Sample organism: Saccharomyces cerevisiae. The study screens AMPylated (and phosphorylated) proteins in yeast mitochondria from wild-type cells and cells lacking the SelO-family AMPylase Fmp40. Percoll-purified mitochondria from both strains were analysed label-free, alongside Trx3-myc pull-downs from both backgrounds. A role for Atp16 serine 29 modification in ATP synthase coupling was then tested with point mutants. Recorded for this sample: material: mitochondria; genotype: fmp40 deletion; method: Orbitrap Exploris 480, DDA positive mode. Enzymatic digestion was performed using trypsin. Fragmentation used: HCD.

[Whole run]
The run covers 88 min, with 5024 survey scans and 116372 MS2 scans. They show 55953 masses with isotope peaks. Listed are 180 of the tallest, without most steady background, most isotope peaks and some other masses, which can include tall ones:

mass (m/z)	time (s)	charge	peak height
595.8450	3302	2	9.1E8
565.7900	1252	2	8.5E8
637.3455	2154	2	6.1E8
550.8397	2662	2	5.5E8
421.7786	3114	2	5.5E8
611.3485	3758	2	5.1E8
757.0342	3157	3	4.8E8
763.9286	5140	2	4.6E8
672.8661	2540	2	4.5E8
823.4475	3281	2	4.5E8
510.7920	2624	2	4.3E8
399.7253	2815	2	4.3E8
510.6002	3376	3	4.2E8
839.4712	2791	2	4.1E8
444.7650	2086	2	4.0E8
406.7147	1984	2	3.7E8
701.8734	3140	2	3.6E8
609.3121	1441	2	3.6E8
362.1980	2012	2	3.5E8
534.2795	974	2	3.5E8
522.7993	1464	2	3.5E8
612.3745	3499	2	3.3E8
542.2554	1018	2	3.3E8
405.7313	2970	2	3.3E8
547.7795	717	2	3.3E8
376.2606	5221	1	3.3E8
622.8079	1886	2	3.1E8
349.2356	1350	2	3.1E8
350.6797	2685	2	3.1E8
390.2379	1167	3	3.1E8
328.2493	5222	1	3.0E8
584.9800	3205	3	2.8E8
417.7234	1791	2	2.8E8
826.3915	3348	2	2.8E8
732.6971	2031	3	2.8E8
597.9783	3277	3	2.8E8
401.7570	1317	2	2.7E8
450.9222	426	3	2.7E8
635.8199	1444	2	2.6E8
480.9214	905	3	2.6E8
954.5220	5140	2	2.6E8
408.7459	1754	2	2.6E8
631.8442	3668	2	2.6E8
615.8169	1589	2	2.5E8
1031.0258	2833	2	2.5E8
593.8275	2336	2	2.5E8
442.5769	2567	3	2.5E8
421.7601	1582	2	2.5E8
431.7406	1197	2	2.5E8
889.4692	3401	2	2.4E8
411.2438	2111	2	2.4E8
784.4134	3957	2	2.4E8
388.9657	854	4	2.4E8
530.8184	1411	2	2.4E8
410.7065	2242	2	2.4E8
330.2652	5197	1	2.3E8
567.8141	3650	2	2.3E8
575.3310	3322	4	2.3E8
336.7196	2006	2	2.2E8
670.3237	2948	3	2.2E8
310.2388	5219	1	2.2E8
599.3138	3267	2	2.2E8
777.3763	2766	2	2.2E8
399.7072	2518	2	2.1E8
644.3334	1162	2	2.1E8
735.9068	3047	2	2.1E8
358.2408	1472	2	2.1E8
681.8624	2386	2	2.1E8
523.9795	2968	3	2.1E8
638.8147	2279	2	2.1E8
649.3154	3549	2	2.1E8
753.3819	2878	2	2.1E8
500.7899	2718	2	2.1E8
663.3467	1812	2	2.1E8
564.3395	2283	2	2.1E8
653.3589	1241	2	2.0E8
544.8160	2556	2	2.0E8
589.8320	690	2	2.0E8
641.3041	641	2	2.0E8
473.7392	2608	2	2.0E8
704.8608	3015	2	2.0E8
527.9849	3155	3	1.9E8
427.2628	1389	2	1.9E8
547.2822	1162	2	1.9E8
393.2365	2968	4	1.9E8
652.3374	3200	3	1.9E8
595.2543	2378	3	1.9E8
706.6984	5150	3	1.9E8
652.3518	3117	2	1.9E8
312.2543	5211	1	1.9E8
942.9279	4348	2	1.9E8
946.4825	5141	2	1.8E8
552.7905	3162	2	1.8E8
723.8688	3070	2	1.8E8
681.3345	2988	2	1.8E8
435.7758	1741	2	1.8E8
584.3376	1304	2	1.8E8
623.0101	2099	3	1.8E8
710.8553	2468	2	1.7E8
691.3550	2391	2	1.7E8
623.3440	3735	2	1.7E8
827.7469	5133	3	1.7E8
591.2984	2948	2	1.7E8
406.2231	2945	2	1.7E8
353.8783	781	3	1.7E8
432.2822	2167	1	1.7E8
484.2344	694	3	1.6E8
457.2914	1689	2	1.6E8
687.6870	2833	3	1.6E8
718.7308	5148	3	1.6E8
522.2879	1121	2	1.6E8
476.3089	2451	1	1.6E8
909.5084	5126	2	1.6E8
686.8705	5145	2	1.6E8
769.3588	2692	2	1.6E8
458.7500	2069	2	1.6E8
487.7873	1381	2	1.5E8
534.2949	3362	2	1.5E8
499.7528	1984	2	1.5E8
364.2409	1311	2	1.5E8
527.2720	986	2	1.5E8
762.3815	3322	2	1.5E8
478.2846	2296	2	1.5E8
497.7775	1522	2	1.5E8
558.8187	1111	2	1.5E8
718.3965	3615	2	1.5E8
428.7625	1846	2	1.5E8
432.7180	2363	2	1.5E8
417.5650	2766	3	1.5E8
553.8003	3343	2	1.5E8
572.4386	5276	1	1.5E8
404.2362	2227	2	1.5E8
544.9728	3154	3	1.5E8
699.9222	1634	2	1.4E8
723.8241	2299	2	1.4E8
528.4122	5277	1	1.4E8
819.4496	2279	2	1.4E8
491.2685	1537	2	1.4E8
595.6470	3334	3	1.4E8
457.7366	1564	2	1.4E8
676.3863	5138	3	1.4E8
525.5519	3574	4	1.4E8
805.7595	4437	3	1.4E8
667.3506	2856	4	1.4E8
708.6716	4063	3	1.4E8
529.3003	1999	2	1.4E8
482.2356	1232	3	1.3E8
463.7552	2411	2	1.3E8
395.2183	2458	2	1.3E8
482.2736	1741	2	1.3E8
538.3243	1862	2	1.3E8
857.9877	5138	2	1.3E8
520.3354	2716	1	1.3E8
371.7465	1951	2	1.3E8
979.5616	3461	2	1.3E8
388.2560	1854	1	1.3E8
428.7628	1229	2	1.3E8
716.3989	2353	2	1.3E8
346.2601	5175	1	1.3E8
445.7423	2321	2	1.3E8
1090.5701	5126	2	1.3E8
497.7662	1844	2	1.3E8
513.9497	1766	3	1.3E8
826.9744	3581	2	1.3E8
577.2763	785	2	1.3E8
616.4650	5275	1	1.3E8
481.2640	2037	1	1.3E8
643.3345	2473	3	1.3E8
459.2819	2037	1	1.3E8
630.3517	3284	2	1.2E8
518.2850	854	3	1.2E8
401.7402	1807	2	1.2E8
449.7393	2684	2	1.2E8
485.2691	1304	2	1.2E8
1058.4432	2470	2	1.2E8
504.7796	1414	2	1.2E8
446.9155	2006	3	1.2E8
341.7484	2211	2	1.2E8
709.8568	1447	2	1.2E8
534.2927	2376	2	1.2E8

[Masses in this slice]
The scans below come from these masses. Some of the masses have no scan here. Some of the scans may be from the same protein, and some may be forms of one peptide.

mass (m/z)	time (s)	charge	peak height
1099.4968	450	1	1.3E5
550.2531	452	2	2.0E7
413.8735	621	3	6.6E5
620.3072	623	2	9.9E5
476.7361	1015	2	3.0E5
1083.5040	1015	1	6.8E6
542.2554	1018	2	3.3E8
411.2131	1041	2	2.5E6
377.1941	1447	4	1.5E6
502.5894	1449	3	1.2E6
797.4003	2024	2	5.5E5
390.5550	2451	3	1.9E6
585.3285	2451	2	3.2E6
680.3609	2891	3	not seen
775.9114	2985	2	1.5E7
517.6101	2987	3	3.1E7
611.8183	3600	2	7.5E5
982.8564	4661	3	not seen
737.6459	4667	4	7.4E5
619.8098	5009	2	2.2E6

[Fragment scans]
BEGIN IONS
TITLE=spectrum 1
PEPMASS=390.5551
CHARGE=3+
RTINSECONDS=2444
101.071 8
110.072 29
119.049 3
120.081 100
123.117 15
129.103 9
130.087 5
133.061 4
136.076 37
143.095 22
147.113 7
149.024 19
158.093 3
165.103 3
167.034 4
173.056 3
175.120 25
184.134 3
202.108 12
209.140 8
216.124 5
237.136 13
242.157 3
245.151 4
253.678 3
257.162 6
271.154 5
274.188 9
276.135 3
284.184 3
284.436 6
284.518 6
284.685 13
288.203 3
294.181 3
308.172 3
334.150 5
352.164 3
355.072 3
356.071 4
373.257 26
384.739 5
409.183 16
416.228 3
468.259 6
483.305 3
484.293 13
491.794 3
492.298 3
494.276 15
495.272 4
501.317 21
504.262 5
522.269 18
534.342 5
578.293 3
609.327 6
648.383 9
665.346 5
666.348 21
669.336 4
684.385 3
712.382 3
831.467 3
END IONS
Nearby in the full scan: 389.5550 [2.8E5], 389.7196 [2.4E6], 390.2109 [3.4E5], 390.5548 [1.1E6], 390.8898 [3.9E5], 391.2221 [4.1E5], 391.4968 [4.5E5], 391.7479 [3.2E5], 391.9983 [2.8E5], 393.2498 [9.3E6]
Matched peaks: 175.120 (y1), 274.188 (y2), 373.257 (y3), 501.317 (y4), 648.383 (y5), 237.136 (b2), 352.164 (b3), 409.183 (b4), 522.269 (b5), 669.336 (b6), 158.093 (y1-NH3), 257.162 (y2-NH3), 483.305 (y4-H2O), 484.293 (y4-NH3), 334.150 (b3-H2O), 504.262 (b5-H2O), 209.140 (a2), 494.276 (a5), 173.056 (internal DG), 276.135 (internal FQ), 101.071 (Imm-Q), 110.072 (Imm-H), 120.081 (Imm-F)
Proposed peptides:
1. HVDGIFQVVR (confidence 99%)
Protein: a variant or close relative of Obg-like ATPase homolog (YLF2, P38746)

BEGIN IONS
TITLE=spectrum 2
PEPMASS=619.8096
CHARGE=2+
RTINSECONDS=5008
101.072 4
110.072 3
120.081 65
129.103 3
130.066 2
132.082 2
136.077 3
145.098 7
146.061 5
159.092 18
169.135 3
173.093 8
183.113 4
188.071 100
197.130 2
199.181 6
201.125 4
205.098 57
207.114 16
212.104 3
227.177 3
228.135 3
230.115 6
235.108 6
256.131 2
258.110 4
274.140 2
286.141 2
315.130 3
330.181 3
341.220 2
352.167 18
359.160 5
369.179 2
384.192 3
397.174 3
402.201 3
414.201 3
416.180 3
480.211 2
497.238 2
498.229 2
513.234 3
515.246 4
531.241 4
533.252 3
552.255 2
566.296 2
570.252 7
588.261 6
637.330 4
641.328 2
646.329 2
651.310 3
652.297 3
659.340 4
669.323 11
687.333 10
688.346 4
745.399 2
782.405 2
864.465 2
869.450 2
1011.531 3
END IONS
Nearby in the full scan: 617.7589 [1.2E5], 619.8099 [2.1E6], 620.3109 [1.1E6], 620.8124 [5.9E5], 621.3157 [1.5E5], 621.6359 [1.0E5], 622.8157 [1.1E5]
Matched peaks: 205.098 (y1), 352.167 (y2), 173.093 (b2), 274.140 (b3), 402.201 (b4), 531.241 (b5), 588.261 (b6), 687.333 (b7), 256.131 (b3-H2O), 384.192 (b4-H2O), 513.234 (b5-H2O), 570.252 (b6-H2O), 669.323 (b7-H2O), 782.405 (b8-H2O), 869.450 (b9-H2O), 145.098 (a2), 659.340 (a7), 183.113 (internal IS-H2O), 201.125 (internal IS), 207.114 (internal SF-CO), 212.104 (internal TQ-H2O), 230.115 (internal TQ), 235.108 (internal SF), 258.110 (internal QE), 286.141 (internal EGV), 315.130 (internal QEG), 359.160 (internal TQE), 414.201 (internal QEGV), 416.180 (internal TQEG), 101.072 (Imm-Q), 120.081 (Imm-F), 159.092 (Imm-W)
Proposed peptides:
1. TATQEGVISFW (confidence 99%)
Protein: ADP,ATP carrier protein 2 (PET9, P18239)

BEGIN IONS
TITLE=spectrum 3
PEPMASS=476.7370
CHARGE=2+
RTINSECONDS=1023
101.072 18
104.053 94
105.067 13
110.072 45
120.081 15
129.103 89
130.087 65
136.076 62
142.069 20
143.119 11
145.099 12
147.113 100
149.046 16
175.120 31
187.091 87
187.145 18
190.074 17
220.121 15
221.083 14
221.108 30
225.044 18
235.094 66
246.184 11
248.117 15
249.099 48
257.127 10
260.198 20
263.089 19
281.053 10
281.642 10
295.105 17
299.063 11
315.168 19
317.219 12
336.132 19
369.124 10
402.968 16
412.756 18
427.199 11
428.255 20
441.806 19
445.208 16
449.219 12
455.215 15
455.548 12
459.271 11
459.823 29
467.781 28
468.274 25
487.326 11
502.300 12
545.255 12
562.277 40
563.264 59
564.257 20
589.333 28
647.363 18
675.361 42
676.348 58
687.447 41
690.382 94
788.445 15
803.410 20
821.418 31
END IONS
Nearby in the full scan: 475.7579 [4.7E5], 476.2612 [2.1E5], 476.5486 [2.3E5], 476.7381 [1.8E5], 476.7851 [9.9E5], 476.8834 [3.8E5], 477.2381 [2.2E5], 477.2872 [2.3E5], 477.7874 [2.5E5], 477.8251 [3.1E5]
Matched peaks: 147.113 (y1), 246.184 (y2), 317.219 (y3), 502.300 (y5), 589.333 (y6), 690.382 (y7), 821.418 (y8), 263.089 (b2), 129.103 (y1-H2O), 130.087 (y1-NH3), 428.255 (y4-NH3), 803.410 (y8-H2O), 235.094 (a2), 257.127 (internal GQA), 101.072 (Imm-Q), 104.053 (Imm-M)
Proposed peptides:
1. MMTSGQAVK (confidence 99%)
Protein: ADP,ATP carrier protein 2 (PET9, P18239) (or a close relative)

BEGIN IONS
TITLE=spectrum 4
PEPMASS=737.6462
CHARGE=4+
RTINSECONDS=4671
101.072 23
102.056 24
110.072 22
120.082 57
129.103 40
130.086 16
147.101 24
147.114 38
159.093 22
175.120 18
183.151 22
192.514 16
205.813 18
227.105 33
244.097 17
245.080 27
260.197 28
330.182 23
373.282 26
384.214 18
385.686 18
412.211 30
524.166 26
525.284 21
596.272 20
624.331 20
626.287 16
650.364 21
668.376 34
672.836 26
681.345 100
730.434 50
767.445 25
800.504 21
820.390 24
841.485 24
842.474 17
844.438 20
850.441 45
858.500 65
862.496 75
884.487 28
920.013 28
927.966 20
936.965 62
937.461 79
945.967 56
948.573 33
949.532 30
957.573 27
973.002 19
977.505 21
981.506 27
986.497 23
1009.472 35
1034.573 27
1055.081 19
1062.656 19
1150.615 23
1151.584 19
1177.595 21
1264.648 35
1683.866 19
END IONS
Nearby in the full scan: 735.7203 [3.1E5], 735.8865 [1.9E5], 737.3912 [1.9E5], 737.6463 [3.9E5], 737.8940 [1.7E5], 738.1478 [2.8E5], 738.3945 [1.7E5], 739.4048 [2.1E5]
Matched peaks: 147.114 (y1), 260.197 (y2), 373.282 (y3), 730.434 (y6), 858.500 (y7), 957.573 (y8), 862.496 (y15 2+), 920.013 (y16 2+), 1055.081 (y19 2+), 245.080 (b2), 596.272 (b5), 1009.472 (b9), 945.967 (b17 2+), 129.103 (y1-H2O), 130.086 (y1-NH3), 820.390 (b7-H2O), 936.965 (b17-H2O 2+), 937.461 (b17-NH3 2+), 986.497 (b18-H2O 2+), 102.056 (a1), 668.376 (internal PVRDLS), 101.072 (Imm-Q), 110.072 (Imm-H)
Proposed peptides:
1. EDITHIEGNVDPVRDLSVVQDELILK with an M+1 precursor (confidence 99%)
Protein: Obg-like ATPase homolog (YLF2, P38746)

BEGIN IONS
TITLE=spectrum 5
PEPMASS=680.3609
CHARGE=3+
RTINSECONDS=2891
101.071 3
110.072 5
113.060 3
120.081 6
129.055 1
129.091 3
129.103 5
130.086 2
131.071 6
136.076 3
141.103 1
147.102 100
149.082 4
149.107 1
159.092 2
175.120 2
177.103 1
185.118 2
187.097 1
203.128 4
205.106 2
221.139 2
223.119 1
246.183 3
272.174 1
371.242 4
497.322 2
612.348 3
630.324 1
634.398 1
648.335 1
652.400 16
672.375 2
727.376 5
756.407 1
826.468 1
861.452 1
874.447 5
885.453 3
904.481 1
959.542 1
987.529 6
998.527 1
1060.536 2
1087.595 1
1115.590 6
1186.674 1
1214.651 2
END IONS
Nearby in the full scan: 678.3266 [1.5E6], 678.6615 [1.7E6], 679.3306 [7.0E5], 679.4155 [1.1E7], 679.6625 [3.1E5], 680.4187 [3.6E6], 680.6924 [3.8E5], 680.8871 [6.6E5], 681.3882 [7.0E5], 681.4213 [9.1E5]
Matched peaks: 175.120 (y1), 371.242 (y3), 756.407 (y7), 885.453 (y8), 998.527 (y9), 861.452 (y15 2+), 904.481 (b8), 874.447 (b16-H2O 2+), 177.103 (a2), 110.072 (Imm-H), 120.081 (Imm-F)
Proposed peptides:
1. GFLKEDITHIEGNVDPVR (confidence 90%)
Protein: Obg-like ATPase homolog (YLF2, P38746)

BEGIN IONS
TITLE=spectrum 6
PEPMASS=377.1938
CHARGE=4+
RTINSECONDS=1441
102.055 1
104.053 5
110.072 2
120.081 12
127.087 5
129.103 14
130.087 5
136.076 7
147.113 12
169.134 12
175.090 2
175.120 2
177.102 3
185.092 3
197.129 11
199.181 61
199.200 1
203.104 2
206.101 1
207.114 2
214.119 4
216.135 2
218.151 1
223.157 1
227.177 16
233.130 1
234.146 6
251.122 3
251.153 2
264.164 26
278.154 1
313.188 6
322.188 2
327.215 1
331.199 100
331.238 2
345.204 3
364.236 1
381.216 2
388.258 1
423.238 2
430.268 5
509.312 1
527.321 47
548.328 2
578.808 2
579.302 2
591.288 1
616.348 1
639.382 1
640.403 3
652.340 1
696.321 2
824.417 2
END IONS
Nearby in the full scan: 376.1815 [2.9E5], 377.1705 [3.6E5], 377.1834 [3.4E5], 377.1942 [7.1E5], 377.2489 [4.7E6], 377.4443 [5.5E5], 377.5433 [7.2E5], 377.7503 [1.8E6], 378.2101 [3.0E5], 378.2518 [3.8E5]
Matched peaks: 147.113 (y1), 218.151 (y2), 381.216 (y3), 696.321 (y6), 824.417 (y7), 578.808 (y10 2+), 652.340 (y11 2+), 129.103 (y1-H2O), 130.087 (y1-NH3), 175.090 (a2), 102.055 (Imm-E), 104.053 (Imm-M), 120.081 (Imm-F), 136.076 (Imm-Y)
Proposed peptides:
1. AMFGFKKEEGYAK (confidence 90%)
Protein: ADP,ATP carrier protein 2 (PET9, P18239)
Likely co-fragmented peptide: LLPVPSK, charge 2, m/z 377.25; its peaks: 227.177 (b2), 234.146 (y2), 331.199 (y3), 430.268 (y4), 527.321 (y5), 640.403 (y6)

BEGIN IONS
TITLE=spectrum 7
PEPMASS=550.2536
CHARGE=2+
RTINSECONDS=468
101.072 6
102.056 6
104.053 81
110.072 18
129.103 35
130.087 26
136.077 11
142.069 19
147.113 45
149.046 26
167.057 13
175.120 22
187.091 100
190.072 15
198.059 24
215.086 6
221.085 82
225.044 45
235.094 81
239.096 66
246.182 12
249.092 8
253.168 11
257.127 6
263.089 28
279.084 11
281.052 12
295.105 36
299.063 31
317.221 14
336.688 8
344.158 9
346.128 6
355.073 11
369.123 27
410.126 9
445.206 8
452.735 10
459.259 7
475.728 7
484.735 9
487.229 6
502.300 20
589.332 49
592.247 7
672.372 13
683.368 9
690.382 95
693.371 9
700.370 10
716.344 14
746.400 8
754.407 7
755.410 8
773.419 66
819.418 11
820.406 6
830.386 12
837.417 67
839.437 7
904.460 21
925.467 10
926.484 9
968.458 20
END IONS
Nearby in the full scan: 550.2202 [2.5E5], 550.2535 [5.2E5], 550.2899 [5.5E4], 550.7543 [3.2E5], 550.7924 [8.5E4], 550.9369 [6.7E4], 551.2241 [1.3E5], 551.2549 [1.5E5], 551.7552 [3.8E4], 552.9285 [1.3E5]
Against scan 3, this peptide measures about 147.03 Da heavier. The peaks in common include scan 3's b2, y1, y2, y3, y5, y6 and y7. Moved by the same mass: that scan's y8 to 968.458 (y9 here).
Matched peaks: 147.113 (y1), 246.182 (y2), 317.221 (y3), 502.300 (y5), 589.332 (y6), 690.382 (y7), 837.417 (y8), 968.458 (y9), 484.735 (y9 2+), 263.089 (b2), 410.126 (b3), 129.103 (y1-H2O), 130.087 (y1-NH3), 672.372 (y7-H2O), 336.688 (y7-H2O 2+), 773.419 (y8-CH4SO), 904.460 (y9-CH4SO), 452.735 (y9-CH4SO 2+), 475.728 (y9-H2O 2+), 346.128 (b3-CH4SO), 235.094 (a2), 257.127 (internal GQA), 344.158 (internal SGQA), 101.072 (Imm-Q), 104.053 (Imm-M)
Proposed peptides:
1. MMM(+15.99)TSGQAVK (confidence 99%)
Protein: ADP,ATP carrier protein 2 (PET9, P18239) (or a close relative)

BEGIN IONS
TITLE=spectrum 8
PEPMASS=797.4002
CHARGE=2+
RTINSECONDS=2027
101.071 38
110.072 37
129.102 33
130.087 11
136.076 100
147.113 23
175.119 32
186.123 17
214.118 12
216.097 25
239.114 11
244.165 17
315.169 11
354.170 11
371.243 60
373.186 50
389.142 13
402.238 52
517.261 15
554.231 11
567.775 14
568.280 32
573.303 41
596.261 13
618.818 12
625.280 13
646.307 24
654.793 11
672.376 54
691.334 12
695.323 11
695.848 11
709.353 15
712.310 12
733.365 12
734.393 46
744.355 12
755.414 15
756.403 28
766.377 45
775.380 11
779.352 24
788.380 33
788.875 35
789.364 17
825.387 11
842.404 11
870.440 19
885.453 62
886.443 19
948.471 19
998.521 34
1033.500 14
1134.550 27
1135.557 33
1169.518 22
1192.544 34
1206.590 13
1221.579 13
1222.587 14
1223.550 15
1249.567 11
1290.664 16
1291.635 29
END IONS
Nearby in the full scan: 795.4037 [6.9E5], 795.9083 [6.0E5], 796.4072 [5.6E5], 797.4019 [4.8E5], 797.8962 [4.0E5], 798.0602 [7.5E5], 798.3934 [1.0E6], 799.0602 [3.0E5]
Relative to scan 5, this peptide measures about 445.28 Da lighter. The peaks in common include scan 5's y1, y3, y7, y8 and y9.
Matched peaks: 175.119 (y1), 371.243 (y3), 756.403 (y7), 885.453 (y8), 998.521 (y9), 618.818 (y11 2+), 596.261 (b5), 709.353 (b6), 1223.550 (b11), 691.334 (b6-H2O), 788.380 (parent-H2O 2+), 788.875 (parent-NH3 2+), 110.072 (Imm-H)
Proposed peptides:
1. EDITHIEGNVDPVR (confidence 90%)
Protein: Obg-like ATPase homolog (YLF2, P38746)

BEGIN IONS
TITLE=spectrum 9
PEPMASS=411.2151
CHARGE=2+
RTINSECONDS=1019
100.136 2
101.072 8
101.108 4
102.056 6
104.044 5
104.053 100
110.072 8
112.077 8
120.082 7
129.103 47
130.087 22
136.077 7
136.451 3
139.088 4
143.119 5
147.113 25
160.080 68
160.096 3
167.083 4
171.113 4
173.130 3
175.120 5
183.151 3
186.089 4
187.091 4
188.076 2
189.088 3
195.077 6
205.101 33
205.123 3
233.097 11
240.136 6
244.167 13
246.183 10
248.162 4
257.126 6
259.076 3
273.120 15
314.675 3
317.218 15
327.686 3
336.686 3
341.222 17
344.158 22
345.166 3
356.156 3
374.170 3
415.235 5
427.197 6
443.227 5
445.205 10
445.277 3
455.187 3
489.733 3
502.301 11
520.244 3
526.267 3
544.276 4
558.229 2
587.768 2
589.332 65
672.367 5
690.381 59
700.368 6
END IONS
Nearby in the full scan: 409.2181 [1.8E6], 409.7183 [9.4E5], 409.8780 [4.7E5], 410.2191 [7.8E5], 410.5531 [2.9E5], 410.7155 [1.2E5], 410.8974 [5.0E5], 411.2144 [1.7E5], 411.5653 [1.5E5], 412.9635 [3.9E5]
Relative to scan 3, this peptide measures about 131.04 Da lighter. Shared peaks include scan 3's y1, y2, y3, y5, y6 and y7.
Matched peaks: 147.113 (y1), 246.183 (y2), 317.218 (y3), 445.277 (y4), 502.301 (y5), 589.332 (y6), 690.381 (y7), 233.097 (b2), 129.103 (y1-H2O), 130.087 (y1-NH3), 672.367 (y7-H2O), 336.686 (y7-H2O 2+), 205.101 (a2), 143.119 (internal AV-CO), 171.113 (internal AV), 186.089 (internal GQ), 189.088 (internal TS), 257.126 (internal GQA), 273.120 (internal SGQ), 344.158 (internal SGQA), 374.170 (internal TSGQ), 101.072 (Imm-Q), 101.108 (Imm-K), 104.053 (Imm-M)
Proposed peptides:
1. MTSGQAVK (confidence 99%)
Protein: ADP,ATP carrier protein 2 (PET9, P18239) (or a close relative)

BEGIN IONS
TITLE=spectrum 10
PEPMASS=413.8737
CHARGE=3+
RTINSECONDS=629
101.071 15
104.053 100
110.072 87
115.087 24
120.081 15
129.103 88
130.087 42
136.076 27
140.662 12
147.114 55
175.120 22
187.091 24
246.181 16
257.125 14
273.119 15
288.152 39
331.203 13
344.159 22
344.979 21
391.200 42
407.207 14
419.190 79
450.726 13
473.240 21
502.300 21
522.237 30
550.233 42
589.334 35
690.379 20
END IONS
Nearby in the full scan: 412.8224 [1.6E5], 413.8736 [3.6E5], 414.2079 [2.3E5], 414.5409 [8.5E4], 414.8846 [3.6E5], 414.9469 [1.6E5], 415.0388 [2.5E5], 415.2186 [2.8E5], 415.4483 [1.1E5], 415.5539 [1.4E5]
Relative to scan 3, this peptide measures about 287.14 Da heavier. Shared peaks include scan 3's y1, y2, y5, y6 and y7. Moved by the same mass: that scan's b2 to 550.233 (b4 here).
Matched peaks: 147.114 (y1), 246.181 (y2), 502.300 (y5), 589.334 (y6), 690.379 (y7), 288.152 (b2), 419.190 (b3), 550.233 (b4), 129.103 (y1-H2O), 130.087 (y1-NH3), 391.200 (a3), 522.237 (a4), 257.125 (internal GQA), 273.119 (internal SGQ), 344.159 (internal SGQA), 101.071 (Imm-Q), 104.053 (Imm-M)
Proposed peptides:
1. RMMMTSGQAVK (confidence 99%)
Protein: ADP,ATP carrier protein 2 (PET9, P18239) (or a close relative)

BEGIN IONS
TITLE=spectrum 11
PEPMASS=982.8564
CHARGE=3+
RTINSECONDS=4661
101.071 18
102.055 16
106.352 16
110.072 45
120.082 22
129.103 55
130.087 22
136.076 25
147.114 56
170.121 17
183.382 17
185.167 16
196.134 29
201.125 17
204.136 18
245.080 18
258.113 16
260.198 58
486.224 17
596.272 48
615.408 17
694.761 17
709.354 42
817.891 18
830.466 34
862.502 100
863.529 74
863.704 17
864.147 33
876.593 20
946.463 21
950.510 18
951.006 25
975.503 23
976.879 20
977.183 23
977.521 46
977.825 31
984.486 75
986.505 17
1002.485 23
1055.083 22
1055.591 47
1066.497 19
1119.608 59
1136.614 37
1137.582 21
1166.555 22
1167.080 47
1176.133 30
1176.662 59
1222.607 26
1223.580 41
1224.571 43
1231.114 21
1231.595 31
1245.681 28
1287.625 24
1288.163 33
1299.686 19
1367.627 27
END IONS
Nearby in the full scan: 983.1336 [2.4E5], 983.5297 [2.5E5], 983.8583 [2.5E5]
Matched peaks: 147.114 (y1), 260.198 (y2), 615.408 (y5), 862.502 (y15 2+), 1055.083 (y19 2+), 1119.608 (y20 2+), 1176.133 (y21 2+), 245.080 (b2), 596.272 (b5), 709.354 (b6), 1231.114 (b22 2+), 1287.625 (b23 2+), 129.103 (y1-H2O), 130.087 (y1-NH3), 986.505 (b18-H2O 2+), 102.055 (a1), 977.183 (parent-NH3 3+), 486.224 (internal QDEL), 101.071 (Imm-Q), 110.072 (Imm-H), 977.521 (parent-NH3 3+ isotope), 1055.591 (y19 2+ isotope)
Proposed peptides:
1. EDITHIEGNVDPVRDLSVVQDELILK (confidence 90%)
Protein: Obg-like ATPase homolog (YLF2, P38746)

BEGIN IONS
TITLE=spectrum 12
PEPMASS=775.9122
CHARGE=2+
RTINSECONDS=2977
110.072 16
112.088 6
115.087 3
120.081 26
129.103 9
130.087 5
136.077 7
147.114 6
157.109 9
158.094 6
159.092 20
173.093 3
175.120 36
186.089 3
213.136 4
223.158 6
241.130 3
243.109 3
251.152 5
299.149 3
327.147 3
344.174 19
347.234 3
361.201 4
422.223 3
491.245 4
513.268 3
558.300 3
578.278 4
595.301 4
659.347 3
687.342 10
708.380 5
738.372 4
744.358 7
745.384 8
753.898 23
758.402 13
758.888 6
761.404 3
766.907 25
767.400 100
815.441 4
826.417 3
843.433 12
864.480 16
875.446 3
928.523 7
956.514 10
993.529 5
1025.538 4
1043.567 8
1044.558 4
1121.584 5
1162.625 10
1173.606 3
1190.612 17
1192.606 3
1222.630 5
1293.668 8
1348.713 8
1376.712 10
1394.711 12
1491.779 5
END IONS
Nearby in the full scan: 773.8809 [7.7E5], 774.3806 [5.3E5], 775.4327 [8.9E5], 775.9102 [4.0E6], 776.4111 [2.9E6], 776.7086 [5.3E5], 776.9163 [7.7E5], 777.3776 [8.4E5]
Matched peaks: 175.120 (y1), 361.201 (y2), 595.301 (y4), 708.380 (y5), 864.480 (y7), 993.529 (y8), 1121.584 (y9), 1222.630 (y10), 1293.668 (y11), 1394.711 (y12), 558.300 (b5), 687.342 (b6), 344.174 (b6 2+), 744.358 (b7), 843.433 (b8), 422.223 (b8 2+), 956.514 (b9), 1043.567 (b10), 1190.612 (b11), 1376.712 (b12), 157.109 (y1-H2O), 158.094 (y1-NH3), 491.245 (y3-NH3), 578.278 (y4-NH3), 241.130 (b2-NH3), 826.417 (b8-NH3), 1025.538 (b10-H2O), 513.268 (b10-H2O 2+), 1173.606 (b11-NH3), 659.347 (a6), 815.441 (a8), 928.523 (a9), 1162.625 (a11), 1348.713 (a12), 766.907 (parent-H2O 2+), 767.400 (parent-NH3 2+), 173.093 (internal TA), 112.088 (Imm-R-NH3), 120.081 (Imm-F), 159.092 (Imm-W)
Proposed peptides:
1. RTATQEGVISFWR (confidence 99%)
Protein: ADP,ATP carrier protein 2 (PET9, P18239)

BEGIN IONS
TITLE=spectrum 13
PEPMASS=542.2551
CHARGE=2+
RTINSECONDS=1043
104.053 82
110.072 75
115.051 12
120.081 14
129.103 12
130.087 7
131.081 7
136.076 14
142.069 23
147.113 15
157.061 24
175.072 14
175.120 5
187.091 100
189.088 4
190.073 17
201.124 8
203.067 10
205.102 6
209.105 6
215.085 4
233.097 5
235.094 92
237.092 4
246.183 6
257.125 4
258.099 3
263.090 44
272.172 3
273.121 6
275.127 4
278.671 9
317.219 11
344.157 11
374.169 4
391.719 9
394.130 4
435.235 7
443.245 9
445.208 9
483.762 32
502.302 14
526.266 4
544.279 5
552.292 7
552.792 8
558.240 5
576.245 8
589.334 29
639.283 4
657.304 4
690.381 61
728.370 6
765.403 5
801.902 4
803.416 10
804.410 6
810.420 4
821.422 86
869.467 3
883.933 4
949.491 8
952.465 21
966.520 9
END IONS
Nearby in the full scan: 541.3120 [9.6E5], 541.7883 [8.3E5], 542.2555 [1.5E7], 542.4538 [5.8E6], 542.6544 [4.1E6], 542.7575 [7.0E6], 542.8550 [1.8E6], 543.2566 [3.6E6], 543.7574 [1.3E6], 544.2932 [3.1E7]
Against scan 7, the neutral mass is about 16.00 Da lighter. Recurring here: that scan's b2, y1, y2, y3, y5, y6 and y7. Shifted by that mass: scan 7's b3 to 394.130, y8 to 821.422, y9 to 952.465.
Matched peaks: 147.113 (y1), 246.183 (y2), 317.219 (y3), 502.302 (y5), 589.334 (y6), 690.381 (y7), 821.422 (y8), 952.465 (y9), 263.090 (b2), 394.130 (b3), 129.103 (y1-H2O), 130.087 (y1-NH3), 803.416 (y8-H2O), 235.094 (a2), 189.088 (internal TS), 205.102 (internal MT-CO), 215.085 (internal MT-H2O), 233.097 (internal MT), 257.125 (internal GQA), 273.121 (internal SGQ), 344.157 (internal SGQA), 374.169 (internal TSGQ), 104.053 (Imm-M)
Proposed peptides:
1. MMMTSGQAVK (confidence 99%)
Protein: ADP,ATP carrier protein 2 (PET9, P18239) (or a close relative)

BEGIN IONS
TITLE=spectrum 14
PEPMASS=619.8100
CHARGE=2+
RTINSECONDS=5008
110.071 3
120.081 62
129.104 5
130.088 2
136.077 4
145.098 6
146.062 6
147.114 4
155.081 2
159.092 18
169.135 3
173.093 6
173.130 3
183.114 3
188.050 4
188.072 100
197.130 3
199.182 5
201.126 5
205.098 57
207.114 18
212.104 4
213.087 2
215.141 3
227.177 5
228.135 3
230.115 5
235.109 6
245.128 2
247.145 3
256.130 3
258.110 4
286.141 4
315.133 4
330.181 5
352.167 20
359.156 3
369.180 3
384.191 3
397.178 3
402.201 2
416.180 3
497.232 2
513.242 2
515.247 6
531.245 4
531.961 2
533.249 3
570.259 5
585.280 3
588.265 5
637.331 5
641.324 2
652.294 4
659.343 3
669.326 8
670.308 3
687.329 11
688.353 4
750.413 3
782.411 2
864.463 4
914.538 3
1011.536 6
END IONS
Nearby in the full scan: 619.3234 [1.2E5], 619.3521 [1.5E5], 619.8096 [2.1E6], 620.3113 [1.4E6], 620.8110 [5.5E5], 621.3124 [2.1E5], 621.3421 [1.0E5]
The same precursor as scan 2 and at about the same time. Shared peaks include scan 2's b2, b4, b5, b6, b7, y1 and y2.
Matched peaks: 205.098 (y1), 352.167 (y2), 173.093 (b2), 402.201 (b4), 531.245 (b5), 588.265 (b6), 687.329 (b7), 155.081 (b2-H2O), 256.130 (b3-H2O), 384.191 (b4-H2O), 570.259 (b6-H2O), 669.326 (b7-H2O), 670.308 (b7-NH3), 782.411 (b8-H2O), 145.098 (a2), 659.343 (a7), 173.130 (internal IS-CO), 183.114 (internal IS-H2O), 201.126 (internal IS), 207.114 (internal SF-CO), 212.104 (internal TQ-H2O), 230.115 (internal TQ), 235.109 (internal SF), 258.110 (internal QE), 286.141 (internal EGV), 315.133 (internal QEG), 359.156 (internal TQE), 416.180 (internal TQEG), 120.081 (Imm-F), 159.092 (Imm-W)
Proposed peptides:
1. TATQEGVISFW (confidence 99%)
Protein: ADP,ATP carrier protein 2 (PET9, P18239)

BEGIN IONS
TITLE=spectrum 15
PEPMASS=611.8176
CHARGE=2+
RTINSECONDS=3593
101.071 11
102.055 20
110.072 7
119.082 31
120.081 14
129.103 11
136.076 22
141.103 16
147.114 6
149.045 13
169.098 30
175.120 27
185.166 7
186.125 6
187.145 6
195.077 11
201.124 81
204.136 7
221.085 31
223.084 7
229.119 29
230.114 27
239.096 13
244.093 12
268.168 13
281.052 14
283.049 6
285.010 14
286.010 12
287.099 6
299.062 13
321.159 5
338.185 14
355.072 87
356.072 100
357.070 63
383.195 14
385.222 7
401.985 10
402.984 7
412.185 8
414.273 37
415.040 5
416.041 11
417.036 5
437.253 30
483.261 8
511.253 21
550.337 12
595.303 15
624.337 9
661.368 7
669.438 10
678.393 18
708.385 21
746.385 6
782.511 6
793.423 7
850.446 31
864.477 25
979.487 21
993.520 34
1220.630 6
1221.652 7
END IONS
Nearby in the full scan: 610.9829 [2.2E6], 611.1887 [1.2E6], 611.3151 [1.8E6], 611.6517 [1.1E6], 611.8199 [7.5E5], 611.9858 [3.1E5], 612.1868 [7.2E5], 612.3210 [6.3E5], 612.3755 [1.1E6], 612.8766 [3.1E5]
Compared with scan 12, the neutral mass is about 328.19 Da lighter. Shared peaks include that scan's y1, y4, y5, y7 and y8. Moved by the same mass: that scan's b5 to 230.114 (b2 here).
Matched peaks: 175.120 (y1), 595.303 (y4), 708.385 (y5), 864.477 (y7), 993.520 (y8), 230.114 (b2), 101.071 (Imm-Q), 102.055 (Imm-E), 120.081 (Imm-F)
Proposed peptides:
1. TQEGVISFWR (confidence 80%)
2. another sequence or form (confidence 20%)
Protein: ADP,ATP carrier protein 2 (PET9, P18239), if the peptide is right

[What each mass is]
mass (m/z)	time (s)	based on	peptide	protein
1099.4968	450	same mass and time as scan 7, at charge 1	MMM(+15.99)TSGQAVK	PET9 (or a close relative)
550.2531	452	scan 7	MMM(+15.99)TSGQAVK	PET9 (or a close relative)
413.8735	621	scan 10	RMMMTSGQAVK	PET9 (or a close relative)
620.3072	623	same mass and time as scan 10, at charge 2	RMMMTSGQAVK	PET9 (or a close relative)
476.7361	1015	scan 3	MMTSGQAVK	PET9 (or a close relative)
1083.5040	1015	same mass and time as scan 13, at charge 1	MMMTSGQAVK	PET9 (or a close relative)
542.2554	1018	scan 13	MMMTSGQAVK	PET9 (or a close relative)
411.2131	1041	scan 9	MTSGQAVK	PET9 (or a close relative)
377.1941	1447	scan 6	AMFGFKKEEGYAK	PET9
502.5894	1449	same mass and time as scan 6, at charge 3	AMFGFKKEEGYAK	PET9
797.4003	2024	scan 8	EDITHIEGNVDPVR	YLF2
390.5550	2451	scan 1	HVDGIFQVVR	a variant or close relative of YLF2
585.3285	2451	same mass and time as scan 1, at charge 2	HVDGIFQVVR	a variant or close relative of YLF2
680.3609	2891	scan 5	GFLKEDITHIEGNVDPVR	YLF2
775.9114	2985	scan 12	RTATQEGVISFWR	PET9
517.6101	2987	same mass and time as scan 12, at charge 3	RTATQEGVISFWR	PET9
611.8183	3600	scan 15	TQEGVISFWR (uncertain)	PET9, if the peptide is right
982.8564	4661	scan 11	EDITHIEGNVDPVRDLSVVQDELILK	YLF2
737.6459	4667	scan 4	EDITHIEGNVDPVRDLSVVQDELILK with an M+1 precursor	YLF2
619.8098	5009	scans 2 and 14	TATQEGVISFW	PET9

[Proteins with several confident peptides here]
- Scans 1, 4, 5, 8 and 11: 4 peptides of Obg-like ATPase homolog (YLF2, P38746) or of its close relatives.
- Scans 2, 3, 6, 7, 9, 10, 12, 13 and 14: 7 peptides of ADP,ATP carrier protein 2 (PET9, P18239). These scans cover residues 76-88, 113-125 and 254-264 of its 318 residues. 4 of the peptides could also come from a close relative. Scan 15 may belong here too.